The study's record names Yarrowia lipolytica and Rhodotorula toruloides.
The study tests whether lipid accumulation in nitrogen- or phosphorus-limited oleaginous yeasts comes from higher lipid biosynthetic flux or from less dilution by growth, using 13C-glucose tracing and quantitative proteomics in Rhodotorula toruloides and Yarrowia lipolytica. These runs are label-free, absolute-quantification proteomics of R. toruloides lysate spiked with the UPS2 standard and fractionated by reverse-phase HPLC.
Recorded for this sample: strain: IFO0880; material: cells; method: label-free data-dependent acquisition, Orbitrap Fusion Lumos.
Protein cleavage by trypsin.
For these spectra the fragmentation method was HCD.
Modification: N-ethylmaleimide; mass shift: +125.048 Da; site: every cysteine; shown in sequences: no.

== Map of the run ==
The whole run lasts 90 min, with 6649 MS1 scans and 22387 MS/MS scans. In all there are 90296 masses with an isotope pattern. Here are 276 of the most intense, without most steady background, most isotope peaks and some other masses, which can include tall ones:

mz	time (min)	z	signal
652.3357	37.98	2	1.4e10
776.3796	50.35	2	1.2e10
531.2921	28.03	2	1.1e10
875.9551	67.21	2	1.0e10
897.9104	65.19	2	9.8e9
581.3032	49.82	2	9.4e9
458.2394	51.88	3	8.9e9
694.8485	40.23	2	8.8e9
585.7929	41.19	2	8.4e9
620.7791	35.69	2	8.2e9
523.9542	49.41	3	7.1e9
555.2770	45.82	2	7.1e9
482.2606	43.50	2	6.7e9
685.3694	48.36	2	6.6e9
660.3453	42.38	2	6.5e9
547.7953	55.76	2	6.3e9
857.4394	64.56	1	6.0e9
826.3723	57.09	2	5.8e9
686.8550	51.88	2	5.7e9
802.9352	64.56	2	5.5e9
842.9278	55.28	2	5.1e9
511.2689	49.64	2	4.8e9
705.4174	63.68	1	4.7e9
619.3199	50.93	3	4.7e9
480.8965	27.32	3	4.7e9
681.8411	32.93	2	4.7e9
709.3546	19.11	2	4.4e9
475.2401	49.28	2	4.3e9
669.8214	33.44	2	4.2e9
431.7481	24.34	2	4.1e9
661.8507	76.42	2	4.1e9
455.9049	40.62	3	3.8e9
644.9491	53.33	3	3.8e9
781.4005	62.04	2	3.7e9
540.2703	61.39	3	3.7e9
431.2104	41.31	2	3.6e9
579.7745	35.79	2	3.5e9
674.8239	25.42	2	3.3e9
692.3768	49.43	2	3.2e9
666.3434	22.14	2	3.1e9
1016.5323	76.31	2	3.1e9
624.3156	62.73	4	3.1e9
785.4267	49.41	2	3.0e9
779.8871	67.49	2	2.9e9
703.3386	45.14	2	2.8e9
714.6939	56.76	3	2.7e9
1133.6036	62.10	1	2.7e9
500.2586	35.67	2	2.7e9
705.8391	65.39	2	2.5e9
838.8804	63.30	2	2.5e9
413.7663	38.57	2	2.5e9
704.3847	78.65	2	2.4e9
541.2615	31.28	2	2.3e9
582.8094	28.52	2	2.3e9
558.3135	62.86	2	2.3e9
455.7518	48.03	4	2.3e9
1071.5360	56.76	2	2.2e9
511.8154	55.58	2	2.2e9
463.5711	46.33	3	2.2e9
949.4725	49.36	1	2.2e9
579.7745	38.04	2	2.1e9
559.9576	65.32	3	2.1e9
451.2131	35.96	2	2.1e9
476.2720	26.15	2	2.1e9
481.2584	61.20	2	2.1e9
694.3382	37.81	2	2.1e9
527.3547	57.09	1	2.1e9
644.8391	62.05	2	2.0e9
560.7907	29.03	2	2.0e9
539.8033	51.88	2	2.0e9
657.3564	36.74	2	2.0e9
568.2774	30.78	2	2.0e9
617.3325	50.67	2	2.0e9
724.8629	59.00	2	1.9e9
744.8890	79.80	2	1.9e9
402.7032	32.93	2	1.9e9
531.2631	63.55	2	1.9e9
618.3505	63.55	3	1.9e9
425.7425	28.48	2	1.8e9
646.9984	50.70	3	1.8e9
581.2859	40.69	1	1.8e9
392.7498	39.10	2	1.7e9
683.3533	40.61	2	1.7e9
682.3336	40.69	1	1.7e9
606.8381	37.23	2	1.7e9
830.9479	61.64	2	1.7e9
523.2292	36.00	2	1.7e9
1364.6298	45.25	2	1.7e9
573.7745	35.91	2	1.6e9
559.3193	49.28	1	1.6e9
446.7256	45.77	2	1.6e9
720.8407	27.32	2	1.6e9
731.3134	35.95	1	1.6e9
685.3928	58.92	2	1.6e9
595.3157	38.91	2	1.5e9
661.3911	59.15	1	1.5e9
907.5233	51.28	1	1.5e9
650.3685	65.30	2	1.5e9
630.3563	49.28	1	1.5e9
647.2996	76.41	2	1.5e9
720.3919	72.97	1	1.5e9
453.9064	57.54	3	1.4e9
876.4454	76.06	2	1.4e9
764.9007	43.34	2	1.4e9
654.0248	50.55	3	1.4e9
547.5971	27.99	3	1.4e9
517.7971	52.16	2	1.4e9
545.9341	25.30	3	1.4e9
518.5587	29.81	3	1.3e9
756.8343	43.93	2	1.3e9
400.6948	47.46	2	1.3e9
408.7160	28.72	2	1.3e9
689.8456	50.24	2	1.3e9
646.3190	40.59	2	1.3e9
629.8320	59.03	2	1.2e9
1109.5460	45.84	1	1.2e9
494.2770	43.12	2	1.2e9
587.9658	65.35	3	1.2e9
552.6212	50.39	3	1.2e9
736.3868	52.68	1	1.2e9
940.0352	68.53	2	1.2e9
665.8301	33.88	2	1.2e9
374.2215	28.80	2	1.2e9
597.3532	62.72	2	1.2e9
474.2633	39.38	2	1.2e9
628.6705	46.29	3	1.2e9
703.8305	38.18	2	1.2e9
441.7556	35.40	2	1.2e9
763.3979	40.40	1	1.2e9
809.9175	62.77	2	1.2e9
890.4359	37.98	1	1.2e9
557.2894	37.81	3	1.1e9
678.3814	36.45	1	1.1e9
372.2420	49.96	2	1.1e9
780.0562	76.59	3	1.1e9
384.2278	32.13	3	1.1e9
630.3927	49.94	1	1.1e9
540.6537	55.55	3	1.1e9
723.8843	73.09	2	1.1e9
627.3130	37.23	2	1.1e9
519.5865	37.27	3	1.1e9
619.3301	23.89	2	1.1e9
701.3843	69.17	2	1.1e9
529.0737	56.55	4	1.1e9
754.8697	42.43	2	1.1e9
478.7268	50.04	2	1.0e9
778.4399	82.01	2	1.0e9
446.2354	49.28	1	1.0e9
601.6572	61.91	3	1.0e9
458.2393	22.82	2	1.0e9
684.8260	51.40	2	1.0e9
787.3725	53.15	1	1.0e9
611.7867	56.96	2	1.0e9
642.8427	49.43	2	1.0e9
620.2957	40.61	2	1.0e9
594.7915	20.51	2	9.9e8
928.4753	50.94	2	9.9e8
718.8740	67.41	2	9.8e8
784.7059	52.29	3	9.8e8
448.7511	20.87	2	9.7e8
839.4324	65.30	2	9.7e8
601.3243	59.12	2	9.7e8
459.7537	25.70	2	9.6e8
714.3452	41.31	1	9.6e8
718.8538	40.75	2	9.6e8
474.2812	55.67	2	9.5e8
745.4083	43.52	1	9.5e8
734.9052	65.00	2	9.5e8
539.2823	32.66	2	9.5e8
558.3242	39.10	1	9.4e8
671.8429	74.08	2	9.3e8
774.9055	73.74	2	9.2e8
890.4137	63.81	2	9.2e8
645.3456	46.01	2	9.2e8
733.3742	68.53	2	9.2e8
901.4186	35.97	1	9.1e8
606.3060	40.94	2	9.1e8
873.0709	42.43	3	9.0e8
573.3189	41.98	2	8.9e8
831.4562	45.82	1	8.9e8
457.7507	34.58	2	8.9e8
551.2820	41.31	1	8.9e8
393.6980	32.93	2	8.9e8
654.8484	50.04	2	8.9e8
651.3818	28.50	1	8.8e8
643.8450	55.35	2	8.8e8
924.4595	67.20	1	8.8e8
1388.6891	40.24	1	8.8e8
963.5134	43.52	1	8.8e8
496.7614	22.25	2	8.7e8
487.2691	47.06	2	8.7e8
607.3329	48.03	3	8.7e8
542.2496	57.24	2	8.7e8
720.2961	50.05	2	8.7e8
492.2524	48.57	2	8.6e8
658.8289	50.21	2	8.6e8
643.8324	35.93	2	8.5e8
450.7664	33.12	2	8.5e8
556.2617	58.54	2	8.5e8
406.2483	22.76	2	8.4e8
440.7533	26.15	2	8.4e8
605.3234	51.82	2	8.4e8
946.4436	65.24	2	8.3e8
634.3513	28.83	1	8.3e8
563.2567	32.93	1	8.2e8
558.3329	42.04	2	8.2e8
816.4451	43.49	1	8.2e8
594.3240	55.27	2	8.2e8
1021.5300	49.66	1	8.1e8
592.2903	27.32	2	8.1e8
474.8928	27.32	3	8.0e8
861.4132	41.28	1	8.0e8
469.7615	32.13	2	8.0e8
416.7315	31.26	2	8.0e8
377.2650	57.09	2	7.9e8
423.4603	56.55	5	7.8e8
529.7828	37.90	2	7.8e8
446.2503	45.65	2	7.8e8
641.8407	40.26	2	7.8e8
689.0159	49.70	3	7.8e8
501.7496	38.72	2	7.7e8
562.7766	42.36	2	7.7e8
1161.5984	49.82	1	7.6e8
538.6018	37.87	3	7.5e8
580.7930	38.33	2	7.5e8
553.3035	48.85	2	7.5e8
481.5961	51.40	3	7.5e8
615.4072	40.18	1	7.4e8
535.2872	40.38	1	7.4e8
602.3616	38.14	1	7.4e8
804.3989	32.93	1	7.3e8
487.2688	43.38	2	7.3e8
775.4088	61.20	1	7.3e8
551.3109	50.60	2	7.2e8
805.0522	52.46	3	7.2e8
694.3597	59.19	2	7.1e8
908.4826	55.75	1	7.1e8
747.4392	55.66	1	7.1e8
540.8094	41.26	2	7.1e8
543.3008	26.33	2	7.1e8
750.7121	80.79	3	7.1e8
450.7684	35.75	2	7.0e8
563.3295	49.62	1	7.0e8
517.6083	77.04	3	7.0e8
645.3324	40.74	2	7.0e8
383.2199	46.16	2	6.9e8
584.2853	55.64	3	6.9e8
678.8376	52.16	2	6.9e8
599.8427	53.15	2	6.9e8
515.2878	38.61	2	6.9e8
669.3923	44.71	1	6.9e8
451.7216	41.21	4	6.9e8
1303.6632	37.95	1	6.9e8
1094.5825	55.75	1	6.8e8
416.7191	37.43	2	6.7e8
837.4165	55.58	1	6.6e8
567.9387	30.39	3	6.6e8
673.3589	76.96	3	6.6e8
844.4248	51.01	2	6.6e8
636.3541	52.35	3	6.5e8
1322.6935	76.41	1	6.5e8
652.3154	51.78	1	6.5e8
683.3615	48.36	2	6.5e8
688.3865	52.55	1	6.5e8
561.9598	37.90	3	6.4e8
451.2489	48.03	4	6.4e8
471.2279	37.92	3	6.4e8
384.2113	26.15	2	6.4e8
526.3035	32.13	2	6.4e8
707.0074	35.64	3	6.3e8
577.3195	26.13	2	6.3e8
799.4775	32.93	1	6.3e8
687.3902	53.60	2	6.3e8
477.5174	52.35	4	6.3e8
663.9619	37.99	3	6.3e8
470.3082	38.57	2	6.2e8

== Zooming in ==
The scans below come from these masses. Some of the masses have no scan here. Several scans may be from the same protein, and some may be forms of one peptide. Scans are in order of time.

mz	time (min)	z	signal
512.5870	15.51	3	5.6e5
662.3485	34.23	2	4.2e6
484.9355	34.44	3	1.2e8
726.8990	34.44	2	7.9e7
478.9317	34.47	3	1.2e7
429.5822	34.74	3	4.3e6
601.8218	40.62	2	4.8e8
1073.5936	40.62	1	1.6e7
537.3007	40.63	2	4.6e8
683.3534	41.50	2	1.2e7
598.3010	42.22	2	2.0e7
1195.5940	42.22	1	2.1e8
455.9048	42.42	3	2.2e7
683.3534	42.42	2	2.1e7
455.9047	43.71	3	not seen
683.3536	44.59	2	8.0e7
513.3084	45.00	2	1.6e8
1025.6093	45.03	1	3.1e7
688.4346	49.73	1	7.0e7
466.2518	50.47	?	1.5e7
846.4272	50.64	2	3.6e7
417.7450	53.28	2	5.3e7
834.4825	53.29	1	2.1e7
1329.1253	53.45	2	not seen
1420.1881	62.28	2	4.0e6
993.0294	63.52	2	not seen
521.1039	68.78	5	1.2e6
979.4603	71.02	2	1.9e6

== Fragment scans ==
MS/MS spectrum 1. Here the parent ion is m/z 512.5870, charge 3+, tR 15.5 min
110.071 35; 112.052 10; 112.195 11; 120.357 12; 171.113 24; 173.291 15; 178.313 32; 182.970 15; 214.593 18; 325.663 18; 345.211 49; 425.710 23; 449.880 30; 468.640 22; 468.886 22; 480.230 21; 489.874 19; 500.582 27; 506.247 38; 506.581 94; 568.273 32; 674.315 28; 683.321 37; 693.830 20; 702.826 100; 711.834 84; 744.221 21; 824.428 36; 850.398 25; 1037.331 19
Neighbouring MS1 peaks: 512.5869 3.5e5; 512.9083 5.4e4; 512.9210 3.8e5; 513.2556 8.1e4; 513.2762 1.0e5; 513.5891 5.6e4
Likeliest peptide: no peptide assigned

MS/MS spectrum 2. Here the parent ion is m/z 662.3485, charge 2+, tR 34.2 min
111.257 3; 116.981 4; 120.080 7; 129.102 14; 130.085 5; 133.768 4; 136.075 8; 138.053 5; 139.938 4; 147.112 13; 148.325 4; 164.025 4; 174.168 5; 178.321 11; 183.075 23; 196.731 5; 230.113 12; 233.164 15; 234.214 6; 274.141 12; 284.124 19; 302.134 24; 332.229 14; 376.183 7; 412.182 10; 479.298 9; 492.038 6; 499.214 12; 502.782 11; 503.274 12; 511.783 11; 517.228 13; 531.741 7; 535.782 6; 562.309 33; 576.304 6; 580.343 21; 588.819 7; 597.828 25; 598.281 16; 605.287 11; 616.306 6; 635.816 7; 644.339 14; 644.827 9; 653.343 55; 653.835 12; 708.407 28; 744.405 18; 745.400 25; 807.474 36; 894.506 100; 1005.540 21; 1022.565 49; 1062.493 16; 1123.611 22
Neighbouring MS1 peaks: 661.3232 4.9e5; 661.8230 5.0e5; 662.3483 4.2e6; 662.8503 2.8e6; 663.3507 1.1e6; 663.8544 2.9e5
Likeliest peptide: [Acetyl]-SATQSVQTFGKK
Match probability: 0.99
Source protein: BY PROTMAP: gi|472581130|gb|EMS18879.1| 40S ribosomal protein s16 [Rhodosporidium toruloides NP11] gi|647402775|emb|CDR48975.1| RHTO0S22e00452g1_1 [Rhodosporidium toruloides] (FGENESH: predicted gene_15.194, A0A0K3CQR8)
Matched peaks:
immonium F: 120.08
y1-H2O: 129.10
y1-NH3: 130.09
y1: 147.11
b2-H2O: 183.08
TQ internal: 230.11
a3: 274.14
b3-H2O: 284.12
b3: 302.13
y3: 332.23
b4-H2O: 412.18
y4: 479.30
b5-H2O: 499.21
y9-H2O++: 502.78
y9-NH3++: 503.27
y9++: 511.78
b5: 517.23
y10++: 562.31
y5: 580.34
y11-H2O++: 588.82
y11++: 597.83
b6-H2O: 598.28
prec-H2O++: 653.34
prec-NH3++: 653.84
y6: 708.41
y7: 807.47
y8: 894.51
y9-NH3: 1005.54
y9: 1022.57
y10: 1123.61

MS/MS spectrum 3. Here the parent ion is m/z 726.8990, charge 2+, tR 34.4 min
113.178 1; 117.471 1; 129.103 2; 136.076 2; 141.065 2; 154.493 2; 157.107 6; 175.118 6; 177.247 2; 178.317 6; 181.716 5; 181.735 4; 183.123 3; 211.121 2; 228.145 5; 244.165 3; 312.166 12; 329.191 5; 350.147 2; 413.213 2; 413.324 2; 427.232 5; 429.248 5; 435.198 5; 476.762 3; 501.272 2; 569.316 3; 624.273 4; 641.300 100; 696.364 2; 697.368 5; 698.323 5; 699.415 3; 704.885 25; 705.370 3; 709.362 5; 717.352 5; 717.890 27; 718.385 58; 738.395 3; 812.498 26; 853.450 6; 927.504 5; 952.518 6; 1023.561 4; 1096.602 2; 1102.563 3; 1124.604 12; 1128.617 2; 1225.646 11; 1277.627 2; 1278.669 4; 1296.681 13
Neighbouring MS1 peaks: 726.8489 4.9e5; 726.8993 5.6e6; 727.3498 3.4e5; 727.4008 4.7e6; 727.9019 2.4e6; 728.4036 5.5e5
Likeliest peptide: RAPSNDIVVATPGR
Match probability: 0.99
Source protein: ATP-dependent RNA helicase (FGENESH: predicted gene_10.327, A0A0K3CIY5)
Matched peaks:
y1-H2O: 157.11
y1: 175.12
b2-NH3: 211.12
b2: 228.15
y3-NH3: 312.17
y3: 329.19
y4-NH3: 413.21
b8++: 427.23
b9++: 476.76
y5: 501.27
b6-NH3: 624.27
b6: 641.30
y7: 699.42
prec-H2O++: 717.89
prec-NH3++: 718.39
y8: 812.50
b8: 853.45
b9: 952.52
b10: 1023.56
a11: 1096.60
b11: 1124.60
y12: 1225.65
b13: 1278.67
y13: 1296.68

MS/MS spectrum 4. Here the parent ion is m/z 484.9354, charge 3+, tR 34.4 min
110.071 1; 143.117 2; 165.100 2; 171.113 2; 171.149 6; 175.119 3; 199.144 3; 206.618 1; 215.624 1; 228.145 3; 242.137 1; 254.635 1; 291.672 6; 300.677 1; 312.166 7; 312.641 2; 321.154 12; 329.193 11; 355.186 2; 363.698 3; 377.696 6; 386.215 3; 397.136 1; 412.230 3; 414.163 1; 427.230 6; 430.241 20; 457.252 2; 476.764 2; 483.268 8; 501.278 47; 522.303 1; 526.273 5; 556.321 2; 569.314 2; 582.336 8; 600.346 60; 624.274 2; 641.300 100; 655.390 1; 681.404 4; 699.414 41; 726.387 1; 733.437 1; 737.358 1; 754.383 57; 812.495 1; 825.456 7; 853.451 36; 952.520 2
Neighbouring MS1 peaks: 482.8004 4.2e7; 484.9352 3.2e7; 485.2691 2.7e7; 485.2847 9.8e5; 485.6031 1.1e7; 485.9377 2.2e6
Same neutral mass as scan 3, at another charge and at about the same time. The peaks in common include that scan's b8++, b9, b9++, y1, y3, y5, y7 and y8.
Likeliest peptide: RAPSNDIVVATPGR
Match probability: 0.99
Source protein: ATP-dependent RNA helicase (FGENESH: predicted gene_10.327, A0A0K3CIY5)
Matched peaks:
VA-CO internal: 143.12
y3++: 165.10
VA internal: 171.11
VV-CO internal: 171.15
y1: 175.12
VV internal: 199.14
b4++: 206.62
y4++: 215.62
b2: 228.15
y5-H2O++: 242.14
b5-H2O++: 254.64
y6-H2O++: 291.67
y6++: 300.68
y3-NH3: 312.17
b6-NH3++: 312.64
b6++: 321.15
y3: 329.19
b7++: 377.70
b4: 412.23
PSND internal: 414.16
b8++: 427.23
y4: 430.24
b9++: 476.76
y5-H2O: 483.27
y5: 501.28
b5: 526.27
y6-H2O: 582.34
y6: 600.35
b6-NH3: 624.27
b6: 641.30
y7-H2O: 681.40
y7: 699.41
a7: 726.39
b7-NH3: 737.36
b7: 754.38
y8: 812.50
a8: 825.46
b8: 853.45
b9: 952.52

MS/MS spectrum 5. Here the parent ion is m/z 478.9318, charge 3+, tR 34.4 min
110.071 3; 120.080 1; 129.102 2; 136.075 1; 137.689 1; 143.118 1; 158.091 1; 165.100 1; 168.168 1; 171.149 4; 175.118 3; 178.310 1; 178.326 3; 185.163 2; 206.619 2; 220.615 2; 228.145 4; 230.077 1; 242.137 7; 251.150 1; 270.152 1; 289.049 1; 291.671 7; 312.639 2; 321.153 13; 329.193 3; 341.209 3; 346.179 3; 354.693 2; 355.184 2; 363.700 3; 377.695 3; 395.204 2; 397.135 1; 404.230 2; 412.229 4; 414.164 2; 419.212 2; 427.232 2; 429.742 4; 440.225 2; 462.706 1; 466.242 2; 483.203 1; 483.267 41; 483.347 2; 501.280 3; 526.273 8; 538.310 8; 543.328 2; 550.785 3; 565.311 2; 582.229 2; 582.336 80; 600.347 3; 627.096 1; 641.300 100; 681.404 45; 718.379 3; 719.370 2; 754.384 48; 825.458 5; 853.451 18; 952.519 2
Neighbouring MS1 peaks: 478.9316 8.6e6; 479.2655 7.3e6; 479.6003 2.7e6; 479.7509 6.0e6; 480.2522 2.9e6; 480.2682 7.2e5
Against scan 3, the neutral mass is about 18.01 Da lighter. Shared peaks include scan 3's b2, b6, b8, b8++, b9, y1 and y3. Shifted by that mass: that scan's y5 to 483.27, y7 to 681.40.
Likeliest peptide: RAPSNDIVVAT[Dehydrated]PGR
Match probability: 0.90
Source protein: ATP-dependent RNA helicase (FGENESH: predicted gene_10.327, A0A0K3CIY5)
Matched peaks:
y1-NH3: 158.09
y3++: 165.10
y1: 175.12
b4++: 206.62
b2: 228.15
ND internal: 230.08
y5++: 242.14
y6++: 291.67
b6-NH3++: 312.64
b6++: 321.15
y3: 329.19
y7++: 341.21
b7++: 377.70
b4-NH3: 395.20
b4: 412.23
PSND internal: 414.16
b8++: 427.23
y5-NH3: 466.24
y5: 483.27
b5: 526.27
y6-NH3: 565.31
y6: 582.34
b6: 641.30
y7: 681.40
b7: 754.38
a8: 825.46
b8: 853.45
b9: 952.52

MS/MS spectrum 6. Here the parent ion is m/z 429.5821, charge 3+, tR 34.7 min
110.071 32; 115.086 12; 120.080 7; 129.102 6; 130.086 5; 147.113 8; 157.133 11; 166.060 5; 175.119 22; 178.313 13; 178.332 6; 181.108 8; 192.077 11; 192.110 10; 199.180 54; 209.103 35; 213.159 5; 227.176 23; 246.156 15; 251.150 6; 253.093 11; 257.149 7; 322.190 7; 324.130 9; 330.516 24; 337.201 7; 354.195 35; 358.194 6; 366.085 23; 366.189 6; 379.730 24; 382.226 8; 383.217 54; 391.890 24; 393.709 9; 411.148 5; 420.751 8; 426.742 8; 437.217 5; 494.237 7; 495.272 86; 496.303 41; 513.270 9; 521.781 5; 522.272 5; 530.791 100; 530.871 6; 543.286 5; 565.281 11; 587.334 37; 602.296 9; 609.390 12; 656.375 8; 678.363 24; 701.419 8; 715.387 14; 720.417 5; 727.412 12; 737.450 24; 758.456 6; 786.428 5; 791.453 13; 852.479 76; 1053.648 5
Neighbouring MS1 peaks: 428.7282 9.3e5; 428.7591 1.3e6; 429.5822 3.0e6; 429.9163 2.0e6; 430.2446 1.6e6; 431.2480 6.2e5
Likeliest peptide: LLAHDQLLHAR
Match probability: 0.65
Runners-up: LIAHDQLLHAR, probability 0.35
Source protein: ATP-dependent RNA helicase (FGENESH: predicted gene_10.327, A0A0K3CIY5)
Matched peaks (best match):
immonium H: 110.07
y1: 175.12
AH-CO internal: 181.11
y3++: 192.11
a2: 199.18
AH internal: 209.10
b2: 227.18
y2: 246.16
LH internal: 251.15
HD internal: 253.09
LAH internal: 322.19
AHD internal: 324.13
y8+++: 330.52
y9+++: 354.20
y3-NH3: 366.19
y3: 383.22
y10+++: 391.89
y7++: 426.74
LAHD internal: 437.22
HDQL internal: 494.24
y8++: 495.27
y4: 496.30
y9-H2O++: 521.78
y9-NH3++: 522.27
y9++: 530.79
y10++: 587.33
y5: 609.39
b6: 678.36
y6-NH3: 720.42
y6: 737.45
b7: 791.45
y7: 852.48

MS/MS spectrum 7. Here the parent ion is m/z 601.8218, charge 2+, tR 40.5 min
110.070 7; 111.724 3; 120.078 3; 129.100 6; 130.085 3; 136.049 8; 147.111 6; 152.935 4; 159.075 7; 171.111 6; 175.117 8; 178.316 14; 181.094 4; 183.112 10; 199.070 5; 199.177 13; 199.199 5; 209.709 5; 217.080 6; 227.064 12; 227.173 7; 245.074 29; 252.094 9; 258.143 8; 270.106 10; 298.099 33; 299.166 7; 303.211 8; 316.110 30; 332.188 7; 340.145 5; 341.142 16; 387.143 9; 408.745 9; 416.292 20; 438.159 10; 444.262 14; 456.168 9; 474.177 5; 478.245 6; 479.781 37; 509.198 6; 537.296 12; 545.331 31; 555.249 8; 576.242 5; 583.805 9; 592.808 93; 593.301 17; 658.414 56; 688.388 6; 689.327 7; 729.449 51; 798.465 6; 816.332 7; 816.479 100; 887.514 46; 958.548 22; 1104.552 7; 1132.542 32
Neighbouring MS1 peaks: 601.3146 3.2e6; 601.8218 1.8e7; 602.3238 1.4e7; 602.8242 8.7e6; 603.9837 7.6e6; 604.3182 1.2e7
Likeliest peptide: EDAASALEIRK
Match probability: 0.99
Source protein: BY PROTMAP: gi|472581130|gb|EMS18879.1| 40S ribosomal protein s16 [Rhodosporidium toruloides NP11] gi|647402775|emb|CDR48975.1| RHTO0S22e00452g1_1 [Rhodosporidium toruloides] (FGENESH: predicted gene_15.194, A0A0K3CQR8)
Matched peaks:
y1-H2O: 129.10
y1-NH3: 130.09
y1: 147.11
AS internal: 159.08
a2: 217.08
b2-H2O: 227.06
b2: 245.07
b3-H2O: 298.10
y2: 303.21
b3: 316.11
b4: 387.14
y7++: 408.75
y3: 416.29
y8++: 444.26
b5-H2O: 456.17
b5: 474.18
y9++: 479.78
y10++: 537.30
y4: 545.33
prec-H2O++: 592.81
prec-NH3++: 593.30
y5: 658.41
y6: 729.45
y7-H2O: 798.47
y7: 816.48
y8: 887.51
y9: 958.55

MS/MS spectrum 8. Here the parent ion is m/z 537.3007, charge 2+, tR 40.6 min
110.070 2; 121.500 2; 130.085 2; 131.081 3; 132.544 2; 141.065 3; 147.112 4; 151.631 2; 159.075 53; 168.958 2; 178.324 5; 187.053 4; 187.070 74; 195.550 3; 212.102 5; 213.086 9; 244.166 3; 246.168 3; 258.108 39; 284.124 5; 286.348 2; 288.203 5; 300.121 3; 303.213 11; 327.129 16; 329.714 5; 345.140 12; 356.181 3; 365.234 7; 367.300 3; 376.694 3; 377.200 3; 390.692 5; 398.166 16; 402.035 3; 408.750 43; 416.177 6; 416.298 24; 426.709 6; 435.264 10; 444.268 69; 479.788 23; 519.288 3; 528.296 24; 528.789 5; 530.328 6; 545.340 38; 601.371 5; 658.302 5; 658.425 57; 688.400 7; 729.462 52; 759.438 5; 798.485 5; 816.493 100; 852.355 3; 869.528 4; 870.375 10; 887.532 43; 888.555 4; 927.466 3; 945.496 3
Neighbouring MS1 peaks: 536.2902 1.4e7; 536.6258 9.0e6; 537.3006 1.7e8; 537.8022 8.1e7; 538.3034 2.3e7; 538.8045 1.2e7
Against scan 7, this peptide measures about 129.04 Da lighter. The two peak together, so the shorter may have broken off the longer in the ion source. The peaks in common include that scan's y4, y5, y6, y7, y7++, y8, y8++ and y9++. Moved by the same mass: scan 7's b3 to 187.07 (b2 here), b4 to 258.11 (b3 here), b5 to 345.14 (b4 here).
Likeliest peptide: DAASALEIRK
Match probability: 0.99
Source protein: BY PROTMAP: gi|472581130|gb|EMS18879.1| 40S ribosomal protein s16 [Rhodosporidium toruloides NP11] gi|647402775|emb|CDR48975.1| RHTO0S22e00452g1_1 [Rhodosporidium toruloides] (FGENESH: predicted gene_15.194, A0A0K3CQR8)
Matched peaks:
y1-NH3: 130.09
y1: 147.11
a2: 159.08
b2: 187.07
b3: 258.11
y2: 303.21
b4-H2O: 327.13
y5++: 329.71
b4: 345.14
y6++: 365.23
b5-H2O: 398.17
y7++: 408.75
b5: 416.18
y3: 416.30
y8-H2O++: 435.26
y8++: 444.27
y9++: 479.79
prec-H2O++: 528.30
prec-NH3++: 528.79
y4: 545.34
b7: 658.30
y5: 658.43
y6: 729.46
y7-H2O: 798.49
y7: 816.49
y8-H2O: 869.53
y8: 887.53

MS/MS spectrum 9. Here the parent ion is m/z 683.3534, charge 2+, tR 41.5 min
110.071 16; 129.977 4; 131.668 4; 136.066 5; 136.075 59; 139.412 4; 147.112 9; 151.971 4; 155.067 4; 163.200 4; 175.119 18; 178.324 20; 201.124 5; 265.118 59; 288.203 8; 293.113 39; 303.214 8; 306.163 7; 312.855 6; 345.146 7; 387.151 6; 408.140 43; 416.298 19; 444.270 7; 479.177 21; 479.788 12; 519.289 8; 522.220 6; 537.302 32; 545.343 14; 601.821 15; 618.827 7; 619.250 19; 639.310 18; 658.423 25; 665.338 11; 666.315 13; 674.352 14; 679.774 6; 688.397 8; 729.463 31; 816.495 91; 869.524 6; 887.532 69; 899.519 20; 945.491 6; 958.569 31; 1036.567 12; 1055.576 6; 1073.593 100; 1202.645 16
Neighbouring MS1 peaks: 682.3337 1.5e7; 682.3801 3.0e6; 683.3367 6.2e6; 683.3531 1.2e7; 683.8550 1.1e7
Relative to scan 7, the neutral mass is about 163.06 Da heavier. The peaks in common include scan 7's y5, y6, y7, y8, y8++, y9, y9++ and y10++. Moved by the same mass: scan 7's b2 to 408.14 (b3 here), b3 to 479.18 (b4 here).
Likeliest peptide: YEDAASALEIRK
Match probability: 0.99
Source protein: BY PROTMAP: gi|472581130|gb|EMS18879.1| 40S ribosomal protein s16 [Rhodosporidium toruloides NP11] gi|647402775|emb|CDR48975.1| RHTO0S22e00452g1_1 [Rhodosporidium toruloides] (FGENESH: predicted gene_15.194, A0A0K3CQR8)
Matched peaks:
immonium Y: 136.08
y1: 147.11
a2: 265.12
b2: 293.11
y2: 303.21
EDAA internal: 387.15
b3: 408.14
y3: 416.30
y8++: 444.27
b4: 479.18
y9++: 479.79
y10++: 537.30
y4: 545.34
y11++: 601.82
y5: 658.42
prec-H2O++: 674.35
y6: 729.46
y7: 816.50
y8-H2O: 869.52
y8: 887.53
y9: 958.57
y10-H2O: 1055.58
y10: 1073.59
y11: 1202.65

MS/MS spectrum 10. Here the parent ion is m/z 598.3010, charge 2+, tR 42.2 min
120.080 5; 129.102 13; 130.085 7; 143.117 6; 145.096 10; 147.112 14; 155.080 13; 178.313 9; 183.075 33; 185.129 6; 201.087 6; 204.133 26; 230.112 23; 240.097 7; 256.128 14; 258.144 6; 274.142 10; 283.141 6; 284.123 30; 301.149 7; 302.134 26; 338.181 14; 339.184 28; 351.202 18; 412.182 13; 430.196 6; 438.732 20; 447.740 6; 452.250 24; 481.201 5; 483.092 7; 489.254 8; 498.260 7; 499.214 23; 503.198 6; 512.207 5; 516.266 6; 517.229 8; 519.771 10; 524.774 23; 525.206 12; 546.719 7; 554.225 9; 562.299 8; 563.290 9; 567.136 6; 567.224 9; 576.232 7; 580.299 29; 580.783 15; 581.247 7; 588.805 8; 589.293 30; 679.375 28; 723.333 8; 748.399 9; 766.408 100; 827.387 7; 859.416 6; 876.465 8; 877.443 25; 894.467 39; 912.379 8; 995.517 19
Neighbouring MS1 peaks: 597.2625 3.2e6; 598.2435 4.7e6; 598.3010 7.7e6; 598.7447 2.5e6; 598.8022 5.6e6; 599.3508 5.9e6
Relative to scan 2, the neutral mass is about 128.09 Da lighter. The peaks in common include scan 2's b3, b5 and y1. Shifted by that mass: scan 2's y3 to 204.13 (y2 here), y4 to 351.20 (y3 here), y5 to 452.25 (y4 here), y7 to 679.38 (y6 here), y8 to 766.41 (y7 here).
Likeliest peptide: [Acetyl]-SATQSVQTFGK
Match probability: 0.99
Source protein: BY PROTMAP: gi|472581130|gb|EMS18879.1| 40S ribosomal protein s16 [Rhodosporidium toruloides NP11] gi|647402775|emb|CDR48975.1| RHTO0S22e00452g1_1 [Rhodosporidium toruloides] (FGENESH: predicted gene_15.194, A0A0K3CQR8)
Matched peaks:
immonium F: 120.08
y1-H2O: 129.10
y1-NH3: 130.09
y1: 147.11
b2-H2O: 183.08
b2: 201.09
y2: 204.13
TQ internal: 230.11
a3: 274.14
ATQ-H2O internal: 283.14
b3-H2O: 284.12
ATQ internal: 301.15
b3: 302.13
y3: 351.20
b4-H2O: 412.18
b4: 430.20
y8-H2O++: 438.73
y8++: 447.74
y4: 452.25
y9-H2O++: 489.25
y9++: 498.26
b5-H2O: 499.21
b5: 517.23
y10-H2O++: 524.77
y5-H2O: 562.30
prec-H2O++: 589.29
y6: 679.38
y7-H2O: 748.40
y7: 766.41
b8-H2O: 827.39
y8-H2O: 876.47
y8-NH3: 877.44
y8: 894.47
y9: 995.52

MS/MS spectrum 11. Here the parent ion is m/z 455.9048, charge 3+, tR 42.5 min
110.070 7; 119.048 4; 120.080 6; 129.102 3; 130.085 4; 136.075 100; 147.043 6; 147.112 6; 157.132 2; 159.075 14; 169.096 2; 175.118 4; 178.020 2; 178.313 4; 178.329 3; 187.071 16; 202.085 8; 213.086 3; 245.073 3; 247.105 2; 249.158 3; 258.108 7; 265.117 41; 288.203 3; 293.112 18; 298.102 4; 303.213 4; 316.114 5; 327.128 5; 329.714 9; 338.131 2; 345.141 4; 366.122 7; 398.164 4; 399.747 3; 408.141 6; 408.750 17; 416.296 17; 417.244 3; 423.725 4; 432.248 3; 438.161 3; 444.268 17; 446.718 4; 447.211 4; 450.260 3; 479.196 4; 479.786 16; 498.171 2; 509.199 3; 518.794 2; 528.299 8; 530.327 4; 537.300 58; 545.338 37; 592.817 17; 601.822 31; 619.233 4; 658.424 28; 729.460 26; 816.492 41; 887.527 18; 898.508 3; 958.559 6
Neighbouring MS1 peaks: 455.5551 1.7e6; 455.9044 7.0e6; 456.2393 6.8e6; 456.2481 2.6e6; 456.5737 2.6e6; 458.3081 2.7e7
Same neutral mass as scan 9, at another charge. Recurring here: scan 9's y6, y7, y8, y8++, y9, y9++, y10++ and y11++.
Likeliest peptide: YEDAASALEIRK
Match probability: 0.99
Source protein: BY PROTMAP: gi|472581130|gb|EMS18879.1| 40S ribosomal protein s16 [Rhodosporidium toruloides NP11] gi|647402775|emb|CDR48975.1| RHTO0S22e00452g1_1 [Rhodosporidium toruloides] (FGENESH: predicted gene_15.194, A0A0K3CQR8)
Matched peaks:
y1-H2O: 129.10
y1-NH3: 130.09
immonium Y: 136.08
y1: 147.11
AS internal: 159.08
DA internal: 187.07
DAA internal: 258.11
a2: 265.12
b2: 293.11
EDA-H2O internal: 298.10
y2: 303.21
EDA internal: 316.11
y5++: 329.71
DAAS internal: 345.14
y7-H2O++: 399.75
b3: 408.14
y7++: 408.75
y3: 416.30
y8++: 444.27
y9++: 479.79
y10-H2O++: 528.30
y10++: 537.30
y4: 545.34
y11-H2O++: 592.82
y11++: 601.82
b6-H2O: 619.23
y5: 658.42
y6: 729.46
y7: 816.49
y8: 887.53
y9: 958.56

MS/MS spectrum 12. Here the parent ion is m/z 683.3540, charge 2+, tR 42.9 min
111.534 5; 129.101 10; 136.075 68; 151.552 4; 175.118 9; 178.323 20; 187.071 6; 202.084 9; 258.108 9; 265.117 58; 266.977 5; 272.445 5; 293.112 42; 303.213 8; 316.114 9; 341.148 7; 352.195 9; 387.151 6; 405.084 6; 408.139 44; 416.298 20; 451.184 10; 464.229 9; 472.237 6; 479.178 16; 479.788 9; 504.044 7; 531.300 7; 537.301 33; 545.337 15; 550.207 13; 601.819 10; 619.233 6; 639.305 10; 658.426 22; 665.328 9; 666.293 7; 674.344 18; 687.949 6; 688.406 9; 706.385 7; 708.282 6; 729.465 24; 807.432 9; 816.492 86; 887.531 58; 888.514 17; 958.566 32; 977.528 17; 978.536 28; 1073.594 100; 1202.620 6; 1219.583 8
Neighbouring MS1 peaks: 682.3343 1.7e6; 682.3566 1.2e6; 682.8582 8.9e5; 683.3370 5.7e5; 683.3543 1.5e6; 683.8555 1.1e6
The same neutral mass as scan 11, at another charge and at about the same time. Recurring here: scan 11's y5, y6, y7, y8, y9, y9++, y10++ and y11++.
Likeliest peptide: YEDAASALEIRK
Match probability: 0.99
Source protein: BY PROTMAP: gi|472581130|gb|EMS18879.1| 40S ribosomal protein s16 [Rhodosporidium toruloides NP11] gi|647402775|emb|CDR48975.1| RHTO0S22e00452g1_1 [Rhodosporidium toruloides] (FGENESH: predicted gene_15.194, A0A0K3CQR8)
Matched peaks:
y1-H2O: 129.10
immonium Y: 136.08
DA internal: 187.07
DAA internal: 258.11
a2: 265.12
b2: 293.11
y2: 303.21
EDA internal: 316.11
EDAA internal: 387.15
b3: 408.14
y3: 416.30
a4: 451.18
b4: 479.18
y9++: 479.79
y10++: 537.30
y4: 545.34
b5: 550.21
y11++: 601.82
b6-H2O: 619.23
y5: 658.43
prec-H2O++: 674.34
b7: 708.28
y6: 729.47
y7: 816.49
y8: 887.53
y9: 958.57
y10: 1073.59
y11: 1202.62
b11: 1219.58

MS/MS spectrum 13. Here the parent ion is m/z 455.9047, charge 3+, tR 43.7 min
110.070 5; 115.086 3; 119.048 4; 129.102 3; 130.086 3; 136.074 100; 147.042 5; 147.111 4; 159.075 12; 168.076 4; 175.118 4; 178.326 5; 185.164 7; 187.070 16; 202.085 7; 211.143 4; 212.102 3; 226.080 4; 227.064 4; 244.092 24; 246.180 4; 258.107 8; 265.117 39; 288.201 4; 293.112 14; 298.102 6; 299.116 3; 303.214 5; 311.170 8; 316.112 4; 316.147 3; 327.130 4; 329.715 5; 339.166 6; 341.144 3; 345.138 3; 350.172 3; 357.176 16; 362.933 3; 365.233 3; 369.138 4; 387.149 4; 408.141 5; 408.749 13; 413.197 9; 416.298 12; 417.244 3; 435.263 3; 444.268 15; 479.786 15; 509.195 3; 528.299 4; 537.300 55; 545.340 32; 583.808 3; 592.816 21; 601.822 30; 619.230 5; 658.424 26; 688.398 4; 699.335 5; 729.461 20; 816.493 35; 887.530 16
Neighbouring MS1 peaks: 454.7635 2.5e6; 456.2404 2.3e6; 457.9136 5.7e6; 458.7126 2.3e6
The same neutral mass as scan 9, at another charge, but 2 min later. The peaks in common include that scan's y5, y6, y7, y8, y8++, y9++, y10++ and y11++.
Likeliest peptide: YEDAASALEIRK
Match probability: 0.99
Source protein: BY PROTMAP: gi|472581130|gb|EMS18879.1| 40S ribosomal protein s16 [Rhodosporidium toruloides NP11] gi|647402775|emb|CDR48975.1| RHTO0S22e00452g1_1 [Rhodosporidium toruloides] (FGENESH: predicted gene_15.194, A0A0K3CQR8)
Matched peaks:
y1-H2O: 129.10
y1-NH3: 130.09
immonium Y: 136.07
y1: 147.11
AS internal: 159.08
DA internal: 187.07
DAA internal: 258.11
a2: 265.12
b2: 293.11
EDA-H2O internal: 298.10
y2: 303.21
EDA internal: 316.11
y5++: 329.72
DAAS internal: 345.14
y6++: 365.23
EDAA internal: 387.15
b3: 408.14
y7++: 408.75
y3: 416.30
y8-H2O++: 435.26
y8++: 444.27
y9++: 479.79
y10-H2O++: 528.30
y10++: 537.30
y4: 545.34
y11-H2O++: 592.82
y11++: 601.82
b6-H2O: 619.23
y5: 658.42
y6: 729.46
y7: 816.49
y8: 887.53

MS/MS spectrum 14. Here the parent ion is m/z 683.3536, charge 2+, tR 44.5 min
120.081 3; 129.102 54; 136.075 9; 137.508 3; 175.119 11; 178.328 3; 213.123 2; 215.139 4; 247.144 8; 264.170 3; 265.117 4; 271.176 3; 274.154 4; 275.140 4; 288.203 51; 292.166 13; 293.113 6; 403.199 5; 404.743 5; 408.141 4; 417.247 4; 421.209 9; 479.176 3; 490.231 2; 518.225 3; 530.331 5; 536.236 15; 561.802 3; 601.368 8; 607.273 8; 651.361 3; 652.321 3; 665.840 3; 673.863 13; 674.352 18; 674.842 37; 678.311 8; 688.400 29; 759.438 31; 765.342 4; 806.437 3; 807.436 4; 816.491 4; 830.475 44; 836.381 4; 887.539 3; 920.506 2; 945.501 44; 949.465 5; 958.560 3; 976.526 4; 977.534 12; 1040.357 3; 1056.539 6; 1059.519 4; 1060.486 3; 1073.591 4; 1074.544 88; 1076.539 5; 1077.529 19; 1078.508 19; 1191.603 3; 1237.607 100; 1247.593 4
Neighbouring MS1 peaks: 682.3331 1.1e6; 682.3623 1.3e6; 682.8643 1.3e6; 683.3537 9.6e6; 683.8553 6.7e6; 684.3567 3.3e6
Likeliest peptide: KYEDAASALEIR
Match probability: 0.99
Source protein: BY PROTMAP: gi|472581130|gb|EMS18879.1| 40S ribosomal protein s16 [Rhodosporidium toruloides NP11] gi|647402775|emb|CDR48975.1| RHTO0S22e00452g1_1 [Rhodosporidium toruloides] (FGENESH: predicted gene_15.194, A0A0K3CQR8)
Matched peaks:
immonium Y: 136.08
y1: 175.12
a2: 264.17
YE-CO internal: 265.12
y2-NH3: 271.18
b2-H2O: 274.15
b2-NH3: 275.14
y2: 288.20
b2: 292.17
YE internal: 293.11
b3-H2O: 403.20
YED internal: 408.14
y3: 417.25
b3: 421.21
YEDA internal: 479.18
b4-H2O: 518.23
y4: 530.33
b4: 536.24
y5: 601.37
b5: 607.27
prec-H2O++: 674.35
prec-NH3++: 674.84
b6: 678.31
y6: 688.40
y7: 759.44
b7: 765.34
y8: 830.48
b8: 836.38
y9: 945.50
b9: 949.47
y10-H2O: 1056.54
y10: 1074.54
b10: 1078.51
y11: 1237.61

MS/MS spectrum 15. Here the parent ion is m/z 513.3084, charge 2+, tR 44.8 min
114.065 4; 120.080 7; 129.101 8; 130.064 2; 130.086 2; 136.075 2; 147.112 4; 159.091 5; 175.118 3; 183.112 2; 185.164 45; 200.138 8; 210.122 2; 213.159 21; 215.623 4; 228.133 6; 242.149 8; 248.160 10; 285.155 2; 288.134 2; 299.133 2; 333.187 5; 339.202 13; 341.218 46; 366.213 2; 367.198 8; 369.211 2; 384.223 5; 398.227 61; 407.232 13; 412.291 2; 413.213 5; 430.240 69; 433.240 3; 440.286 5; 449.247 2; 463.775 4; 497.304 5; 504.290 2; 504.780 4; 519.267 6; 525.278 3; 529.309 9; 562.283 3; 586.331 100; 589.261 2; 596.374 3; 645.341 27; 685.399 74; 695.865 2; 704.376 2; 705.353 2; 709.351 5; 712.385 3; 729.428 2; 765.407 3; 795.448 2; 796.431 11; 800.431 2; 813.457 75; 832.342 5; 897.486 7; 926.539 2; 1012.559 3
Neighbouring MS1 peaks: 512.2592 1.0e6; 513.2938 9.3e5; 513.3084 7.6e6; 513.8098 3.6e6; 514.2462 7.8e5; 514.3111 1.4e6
Likeliest peptide: VIQVGVPGTR
Match probability: 0.99
Source protein: ATP-dependent RNA helicase (FGENESH: predicted gene_10.327, A0A0K3CIY5)
Matched peaks:
y1: 175.12
a2: 185.16
QV-CO internal: 200.14
b2: 213.16
QV internal: 228.13
IQ internal: 242.15
y6-NH3++: 285.16
y3: 333.19
b3: 341.22
QVGV internal: 384.22
y8-H2O++: 398.23
y8++: 407.23
a4: 412.29
y4-NH3: 413.21
y4: 430.24
b4: 440.29
y9++: 463.78
b5: 497.30
y5: 529.31
y6: 586.33
b6: 596.37
y7: 685.40
y8-H2O: 795.45
y8-NH3: 796.43
y8: 813.46
y9: 926.54

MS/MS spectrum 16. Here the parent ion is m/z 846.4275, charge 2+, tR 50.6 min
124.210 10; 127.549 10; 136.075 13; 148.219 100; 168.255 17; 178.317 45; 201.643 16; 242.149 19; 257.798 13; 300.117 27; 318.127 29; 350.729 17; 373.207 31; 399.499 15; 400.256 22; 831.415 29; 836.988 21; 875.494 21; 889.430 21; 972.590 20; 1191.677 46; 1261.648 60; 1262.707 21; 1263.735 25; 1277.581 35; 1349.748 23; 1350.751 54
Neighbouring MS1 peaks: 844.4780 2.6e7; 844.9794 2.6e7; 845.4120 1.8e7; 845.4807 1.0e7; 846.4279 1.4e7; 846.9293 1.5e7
Likeliest peptide: SETLPAYVGSGTGVPEK
Match probability: 0.90
Source protein: PH domain-containing protein (AAT19DRAFT_10204, A0A2T0A013)
Matched peaks:
immonium Y: 136.08
b3-H2O: 300.12
b3: 318.13
y3: 373.21
y9: 831.42
y13: 1261.65

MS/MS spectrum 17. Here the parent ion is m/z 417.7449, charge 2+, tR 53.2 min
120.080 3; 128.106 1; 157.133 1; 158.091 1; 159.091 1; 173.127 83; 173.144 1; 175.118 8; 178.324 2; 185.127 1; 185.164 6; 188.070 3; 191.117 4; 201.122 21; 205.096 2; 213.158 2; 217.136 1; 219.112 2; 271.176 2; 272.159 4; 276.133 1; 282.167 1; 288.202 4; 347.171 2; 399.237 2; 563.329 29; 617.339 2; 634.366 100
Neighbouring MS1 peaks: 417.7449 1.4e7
Likeliest peptide: SLAFQLR
Match probability: 0.95
Source protein: Cytochrome oxidase complex assembly protein 1-domain containing protein (FGENESH: predicted gene_5.374, A0A0K3CDI0)
Matched peaks:
immonium F: 120.08
LA-CO internal: 157.13
y1-NH3: 158.09
a2: 173.13
y1: 175.12
LA internal: 185.13
AF-CO internal: 191.12
b2: 201.12
AF internal: 219.11
y2-NH3: 271.18
b3: 272.16
FQ internal: 276.13
y4++: 282.17
y2: 288.20
AFQ internal: 347.17
y3-NH3: 399.24
y4: 563.33
y5-NH3: 617.34
y5: 634.37

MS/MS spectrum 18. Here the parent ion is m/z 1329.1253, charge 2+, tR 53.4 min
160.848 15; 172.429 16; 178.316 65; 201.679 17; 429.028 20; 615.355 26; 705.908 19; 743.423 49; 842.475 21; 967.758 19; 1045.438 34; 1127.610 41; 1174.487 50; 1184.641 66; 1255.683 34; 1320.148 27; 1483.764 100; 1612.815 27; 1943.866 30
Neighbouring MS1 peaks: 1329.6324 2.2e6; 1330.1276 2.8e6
Likeliest peptide: TPSAASAQSEDEPMAGPSTVGAGGINVR
Match probability: 0.90
Source protein: Proteophosphoglycan ppg4 (FGENESH: predicted gene_10.181, A0A0K3CKL2)
Matched peaks:
y6: 615.36
y8: 743.42
y9: 842.48
b11: 1045.44
y12: 1127.61
b12: 1174.49
y13: 1184.64
y14: 1255.68
prec-H2O++: 1320.15
y16: 1483.76
y17: 1612.82

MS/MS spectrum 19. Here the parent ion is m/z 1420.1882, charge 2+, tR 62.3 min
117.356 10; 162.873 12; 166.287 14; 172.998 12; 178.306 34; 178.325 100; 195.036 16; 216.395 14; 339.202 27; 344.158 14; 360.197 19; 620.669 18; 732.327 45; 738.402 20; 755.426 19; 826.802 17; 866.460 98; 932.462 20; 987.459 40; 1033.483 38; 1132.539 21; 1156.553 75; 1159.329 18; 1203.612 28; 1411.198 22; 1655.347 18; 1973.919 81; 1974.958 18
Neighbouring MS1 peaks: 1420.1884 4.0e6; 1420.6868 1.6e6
Likeliest peptide: LLGDEPLQPGATSNAGDAVTTVEQDGQR
Match probability: 0.90
Source protein: Uncharacterized protein (AAT19DRAFT_11480, A0A2S9ZWX4)
Matched peaks:
PLQ internal: 339.20
y3: 360.20
y6: 732.33
b7: 738.40
b8: 866.46
y20++: 987.46
y9: 1033.48
y10: 1132.54
y23++: 1156.55
y11: 1203.61
prec-H2O++: 1411.20
y20: 1973.92

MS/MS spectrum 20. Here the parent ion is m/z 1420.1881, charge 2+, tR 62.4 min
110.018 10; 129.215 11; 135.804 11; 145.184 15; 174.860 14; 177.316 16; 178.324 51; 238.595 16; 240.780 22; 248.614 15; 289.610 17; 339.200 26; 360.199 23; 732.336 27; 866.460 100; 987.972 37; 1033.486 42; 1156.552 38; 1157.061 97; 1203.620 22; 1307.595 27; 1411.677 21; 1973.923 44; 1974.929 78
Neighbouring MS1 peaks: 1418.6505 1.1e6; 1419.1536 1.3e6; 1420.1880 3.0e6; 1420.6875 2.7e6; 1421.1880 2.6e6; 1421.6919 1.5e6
The same precursor as scan 19 and at about the same time. The peaks in common include scan 19's b8, y3, y6, y9, y11, y20 and y23++.
Likeliest peptide: LLGDEPLQPGATSNAGDAVTTVEQDGQR
Match probability: 0.60
Source protein: Uncharacterized protein (AAT19DRAFT_11480, A0A2S9ZWX4), if the peptide is right
Matched peaks:
PLQ internal: 339.20
y3: 360.20
y6: 732.34
b8: 866.46
y9: 1033.49
y23++: 1156.55
y23++ iso1: 1157.06
y11: 1203.62
prec-NH3++: 1411.68
y20: 1973.92
y20 iso1: 1974.93

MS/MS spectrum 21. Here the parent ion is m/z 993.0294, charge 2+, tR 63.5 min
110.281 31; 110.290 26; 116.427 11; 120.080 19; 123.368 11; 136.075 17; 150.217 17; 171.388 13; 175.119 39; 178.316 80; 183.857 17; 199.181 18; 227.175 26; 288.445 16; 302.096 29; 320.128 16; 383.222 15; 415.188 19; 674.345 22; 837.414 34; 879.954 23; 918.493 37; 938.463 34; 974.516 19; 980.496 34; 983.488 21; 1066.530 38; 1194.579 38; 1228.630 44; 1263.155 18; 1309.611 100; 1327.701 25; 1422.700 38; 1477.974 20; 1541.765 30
Likeliest peptide: unknown

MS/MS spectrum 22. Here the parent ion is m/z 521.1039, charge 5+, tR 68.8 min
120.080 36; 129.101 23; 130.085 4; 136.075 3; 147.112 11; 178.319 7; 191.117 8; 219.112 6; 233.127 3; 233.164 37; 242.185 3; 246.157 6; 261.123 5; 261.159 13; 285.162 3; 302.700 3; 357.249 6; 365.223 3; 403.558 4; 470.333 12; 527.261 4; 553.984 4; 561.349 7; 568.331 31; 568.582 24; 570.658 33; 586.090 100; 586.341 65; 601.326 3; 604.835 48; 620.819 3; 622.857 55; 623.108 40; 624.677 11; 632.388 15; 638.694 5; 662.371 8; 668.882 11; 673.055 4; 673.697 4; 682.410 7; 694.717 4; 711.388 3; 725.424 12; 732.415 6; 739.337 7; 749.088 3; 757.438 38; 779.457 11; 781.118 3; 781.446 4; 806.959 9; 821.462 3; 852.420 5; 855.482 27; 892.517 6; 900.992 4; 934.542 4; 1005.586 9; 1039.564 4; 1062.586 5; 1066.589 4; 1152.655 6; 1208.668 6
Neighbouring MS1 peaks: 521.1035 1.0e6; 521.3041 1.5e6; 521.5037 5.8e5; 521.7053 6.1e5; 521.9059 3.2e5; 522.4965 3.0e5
Likeliest peptide: LFAPRPPLPYLKPTGRDPDLPLK
Match probability: 0.99
Source protein: U1 small nuclear ribonucleoprotein 70 kDa (FGENESH: predicted gene_15.42, A0A0K3CR10)
Matched peaks:
immonium F: 120.08
y1-H2O: 129.10
y1-NH3: 130.09
immonium Y: 136.08
y1: 147.11
FA-CO internal: 191.12
FA internal: 219.11
PY-CO internal: 233.13
a2: 233.16
y2-H2O: 242.19
PY internal: 261.12
b2: 261.16
y3: 357.25
y11+++: 403.56
y4: 470.33
PRPPL internal: 561.35
b5-NH3: 568.33
y15+++: 570.66
y11++: 604.84
y12++: 668.88
b18+++: 673.06
b6: 682.41
b19+++: 711.39
y13++: 725.42
b20+++: 749.09
y20+++: 757.44
b7: 779.46
y21+++: 781.12
b21+++: 781.45
y14++: 806.96
y15++: 855.48
b19++: 1066.59
b10: 1152.66
y11: 1208.67

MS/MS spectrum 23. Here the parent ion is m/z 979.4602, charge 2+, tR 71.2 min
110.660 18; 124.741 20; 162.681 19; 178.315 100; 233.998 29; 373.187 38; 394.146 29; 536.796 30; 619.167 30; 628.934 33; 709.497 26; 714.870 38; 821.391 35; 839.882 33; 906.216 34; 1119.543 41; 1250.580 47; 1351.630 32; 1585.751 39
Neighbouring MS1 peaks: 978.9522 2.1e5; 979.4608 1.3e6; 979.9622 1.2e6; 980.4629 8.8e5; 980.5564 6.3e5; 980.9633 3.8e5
Likeliest peptide: PFQYATMTDVQAEVMAR
Match probability: 0.90
Source protein: ATP-dependent RNA helicase (FGENESH: predicted gene_10.327, A0A0K3CIY5)
Matched peaks:
b3: 373.19
y10: 1119.54
y11: 1250.58
y12: 1351.63

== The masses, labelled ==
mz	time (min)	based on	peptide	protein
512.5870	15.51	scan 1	unlabelled	-
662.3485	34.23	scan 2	[Acetyl]-SATQSVQTFGKK	BY PROTMAP: gi|472581130|gb|EMS18879.1| 40S ribosomal protein s16 [Rhodosporidium toruloides NP11] gi|647402775|emb|CDR48975.1| RHTO0S22e00452g1_1 [Rhodosporidium toruloides] (A0A0K3CQR8)
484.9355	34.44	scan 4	RAPSNDIVVATPGR	ATP-dependent RNA helicase (A0A0K3CIY5)
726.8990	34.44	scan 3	RAPSNDIVVATPGR	ATP-dependent RNA helicase (A0A0K3CIY5)
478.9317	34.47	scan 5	RAPSNDIVVAT[Dehydrated]PGR	ATP-dependent RNA helicase (A0A0K3CIY5)
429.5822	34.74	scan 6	LLAHDQLLHAR (I or L uncertain)	ATP-dependent RNA helicase (A0A0K3CIY5)
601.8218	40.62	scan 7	EDAASALEIRK	BY PROTMAP: gi|472581130|gb|EMS18879.1| 40S ribosomal protein s16 [Rhodosporidium toruloides NP11] gi|647402775|emb|CDR48975.1| RHTO0S22e00452g1_1 [Rhodosporidium toruloides] (A0A0K3CQR8)
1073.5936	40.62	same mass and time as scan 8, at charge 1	DAASALEIRK	BY PROTMAP: gi|472581130|gb|EMS18879.1| 40S ribosomal protein s16 [Rhodosporidium toruloides NP11] gi|647402775|emb|CDR48975.1| RHTO0S22e00452g1_1 [Rhodosporidium toruloides] (A0A0K3CQR8)
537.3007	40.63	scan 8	DAASALEIRK	BY PROTMAP: gi|472581130|gb|EMS18879.1| 40S ribosomal protein s16 [Rhodosporidium toruloides NP11] gi|647402775|emb|CDR48975.1| RHTO0S22e00452g1_1 [Rhodosporidium toruloides] (A0A0K3CQR8)
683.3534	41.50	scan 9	YEDAASALEIRK	BY PROTMAP: gi|472581130|gb|EMS18879.1| 40S ribosomal protein s16 [Rhodosporidium toruloides NP11] gi|647402775|emb|CDR48975.1| RHTO0S22e00452g1_1 [Rhodosporidium toruloides] (A0A0K3CQR8)
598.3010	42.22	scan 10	[Acetyl]-SATQSVQTFGK	BY PROTMAP: gi|472581130|gb|EMS18879.1| 40S ribosomal protein s16 [Rhodosporidium toruloides NP11] gi|647402775|emb|CDR48975.1| RHTO0S22e00452g1_1 [Rhodosporidium toruloides] (A0A0K3CQR8)
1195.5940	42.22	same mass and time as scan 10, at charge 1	[Acetyl]-SATQSVQTFGK	BY PROTMAP: gi|472581130|gb|EMS18879.1| 40S ribosomal protein s16 [Rhodosporidium toruloides NP11] gi|647402775|emb|CDR48975.1| RHTO0S22e00452g1_1 [Rhodosporidium toruloides] (A0A0K3CQR8)
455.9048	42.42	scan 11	YEDAASALEIRK	BY PROTMAP: gi|472581130|gb|EMS18879.1| 40S ribosomal protein s16 [Rhodosporidium toruloides NP11] gi|647402775|emb|CDR48975.1| RHTO0S22e00452g1_1 [Rhodosporidium toruloides] (A0A0K3CQR8)
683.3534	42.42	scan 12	YEDAASALEIRK	BY PROTMAP: gi|472581130|gb|EMS18879.1| 40S ribosomal protein s16 [Rhodosporidium toruloides NP11] gi|647402775|emb|CDR48975.1| RHTO0S22e00452g1_1 [Rhodosporidium toruloides] (A0A0K3CQR8)
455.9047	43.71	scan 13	YEDAASALEIRK	BY PROTMAP: gi|472581130|gb|EMS18879.1| 40S ribosomal protein s16 [Rhodosporidium toruloides NP11] gi|647402775|emb|CDR48975.1| RHTO0S22e00452g1_1 [Rhodosporidium toruloides] (A0A0K3CQR8)
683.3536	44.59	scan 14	KYEDAASALEIR	BY PROTMAP: gi|472581130|gb|EMS18879.1| 40S ribosomal protein s16 [Rhodosporidium toruloides NP11] gi|647402775|emb|CDR48975.1| RHTO0S22e00452g1_1 [Rhodosporidium toruloides] (A0A0K3CQR8)
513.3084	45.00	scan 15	VIQVGVPGTR	ATP-dependent RNA helicase (A0A0K3CIY5)
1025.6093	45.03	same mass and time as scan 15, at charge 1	VIQVGVPGTR	ATP-dependent RNA helicase (A0A0K3CIY5)
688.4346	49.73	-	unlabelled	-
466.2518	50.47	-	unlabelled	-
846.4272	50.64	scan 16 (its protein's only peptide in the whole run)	SETLPAYVGSGTGVPEK	PH domain-containing protein (A0A2T0A013) (rests on one peptide)
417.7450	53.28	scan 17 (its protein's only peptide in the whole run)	SLAFQLR	Cytochrome oxidase complex assembly protein 1-domain containing protein (A0A0K3CDI0) (rests on one peptide)
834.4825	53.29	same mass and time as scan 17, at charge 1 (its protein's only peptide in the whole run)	SLAFQLR	Cytochrome oxidase complex assembly protein 1-domain containing protein (A0A0K3CDI0) (rests on one peptide)
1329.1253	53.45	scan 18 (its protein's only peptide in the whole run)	TPSAASAQSEDEPMAGPSTVGAGGINVR	Proteophosphoglycan ppg4 (A0A0K3CKL2) (rests on one peptide)
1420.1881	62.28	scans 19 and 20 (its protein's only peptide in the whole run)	LLGDEPLQPGATSNAGDAVTTVEQDGQR	Uncharacterized protein (A0A2S9ZWX4) (rests on one peptide)
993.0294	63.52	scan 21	unlabelled	-
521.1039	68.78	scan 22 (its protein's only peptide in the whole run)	LFAPRPPLPYLKPTGRDPDLPLK	U1 small nuclear ribonucleoprotein 70 kDa (A0A0K3CR10) (rests on one peptide)
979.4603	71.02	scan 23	PFQYATMTDVQAEVMAR	ATP-dependent RNA helicase (A0A0K3CIY5)

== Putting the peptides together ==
- Scans 2, 7, 8, 9, 10, 11, 12, 13 and 14: 6 peptides of BY PROTMAP: gi|472581130|gb|EMS18879.1| 40S ribosomal protein s16 [Rhodosporidium toruloides NP11] gi|647402775|emb|CDR48975.1| RHTO0S22e00452g1_1 [Rhodosporidium toruloides] (FGENESH: predicted gene_15.194, A0A0K3CQR8). These scans cover residues 2-13 and 104-116 of its 152 residues.
- Scans 3, 4, 5, 6, 15 and 23: 4 peptides of ATP-dependent RNA helicase (FGENESH: predicted gene_10.327, A0A0K3CIY5). These scans cover residues 103-119, 249-262, 375-385 and 477-486 of its 756 residues.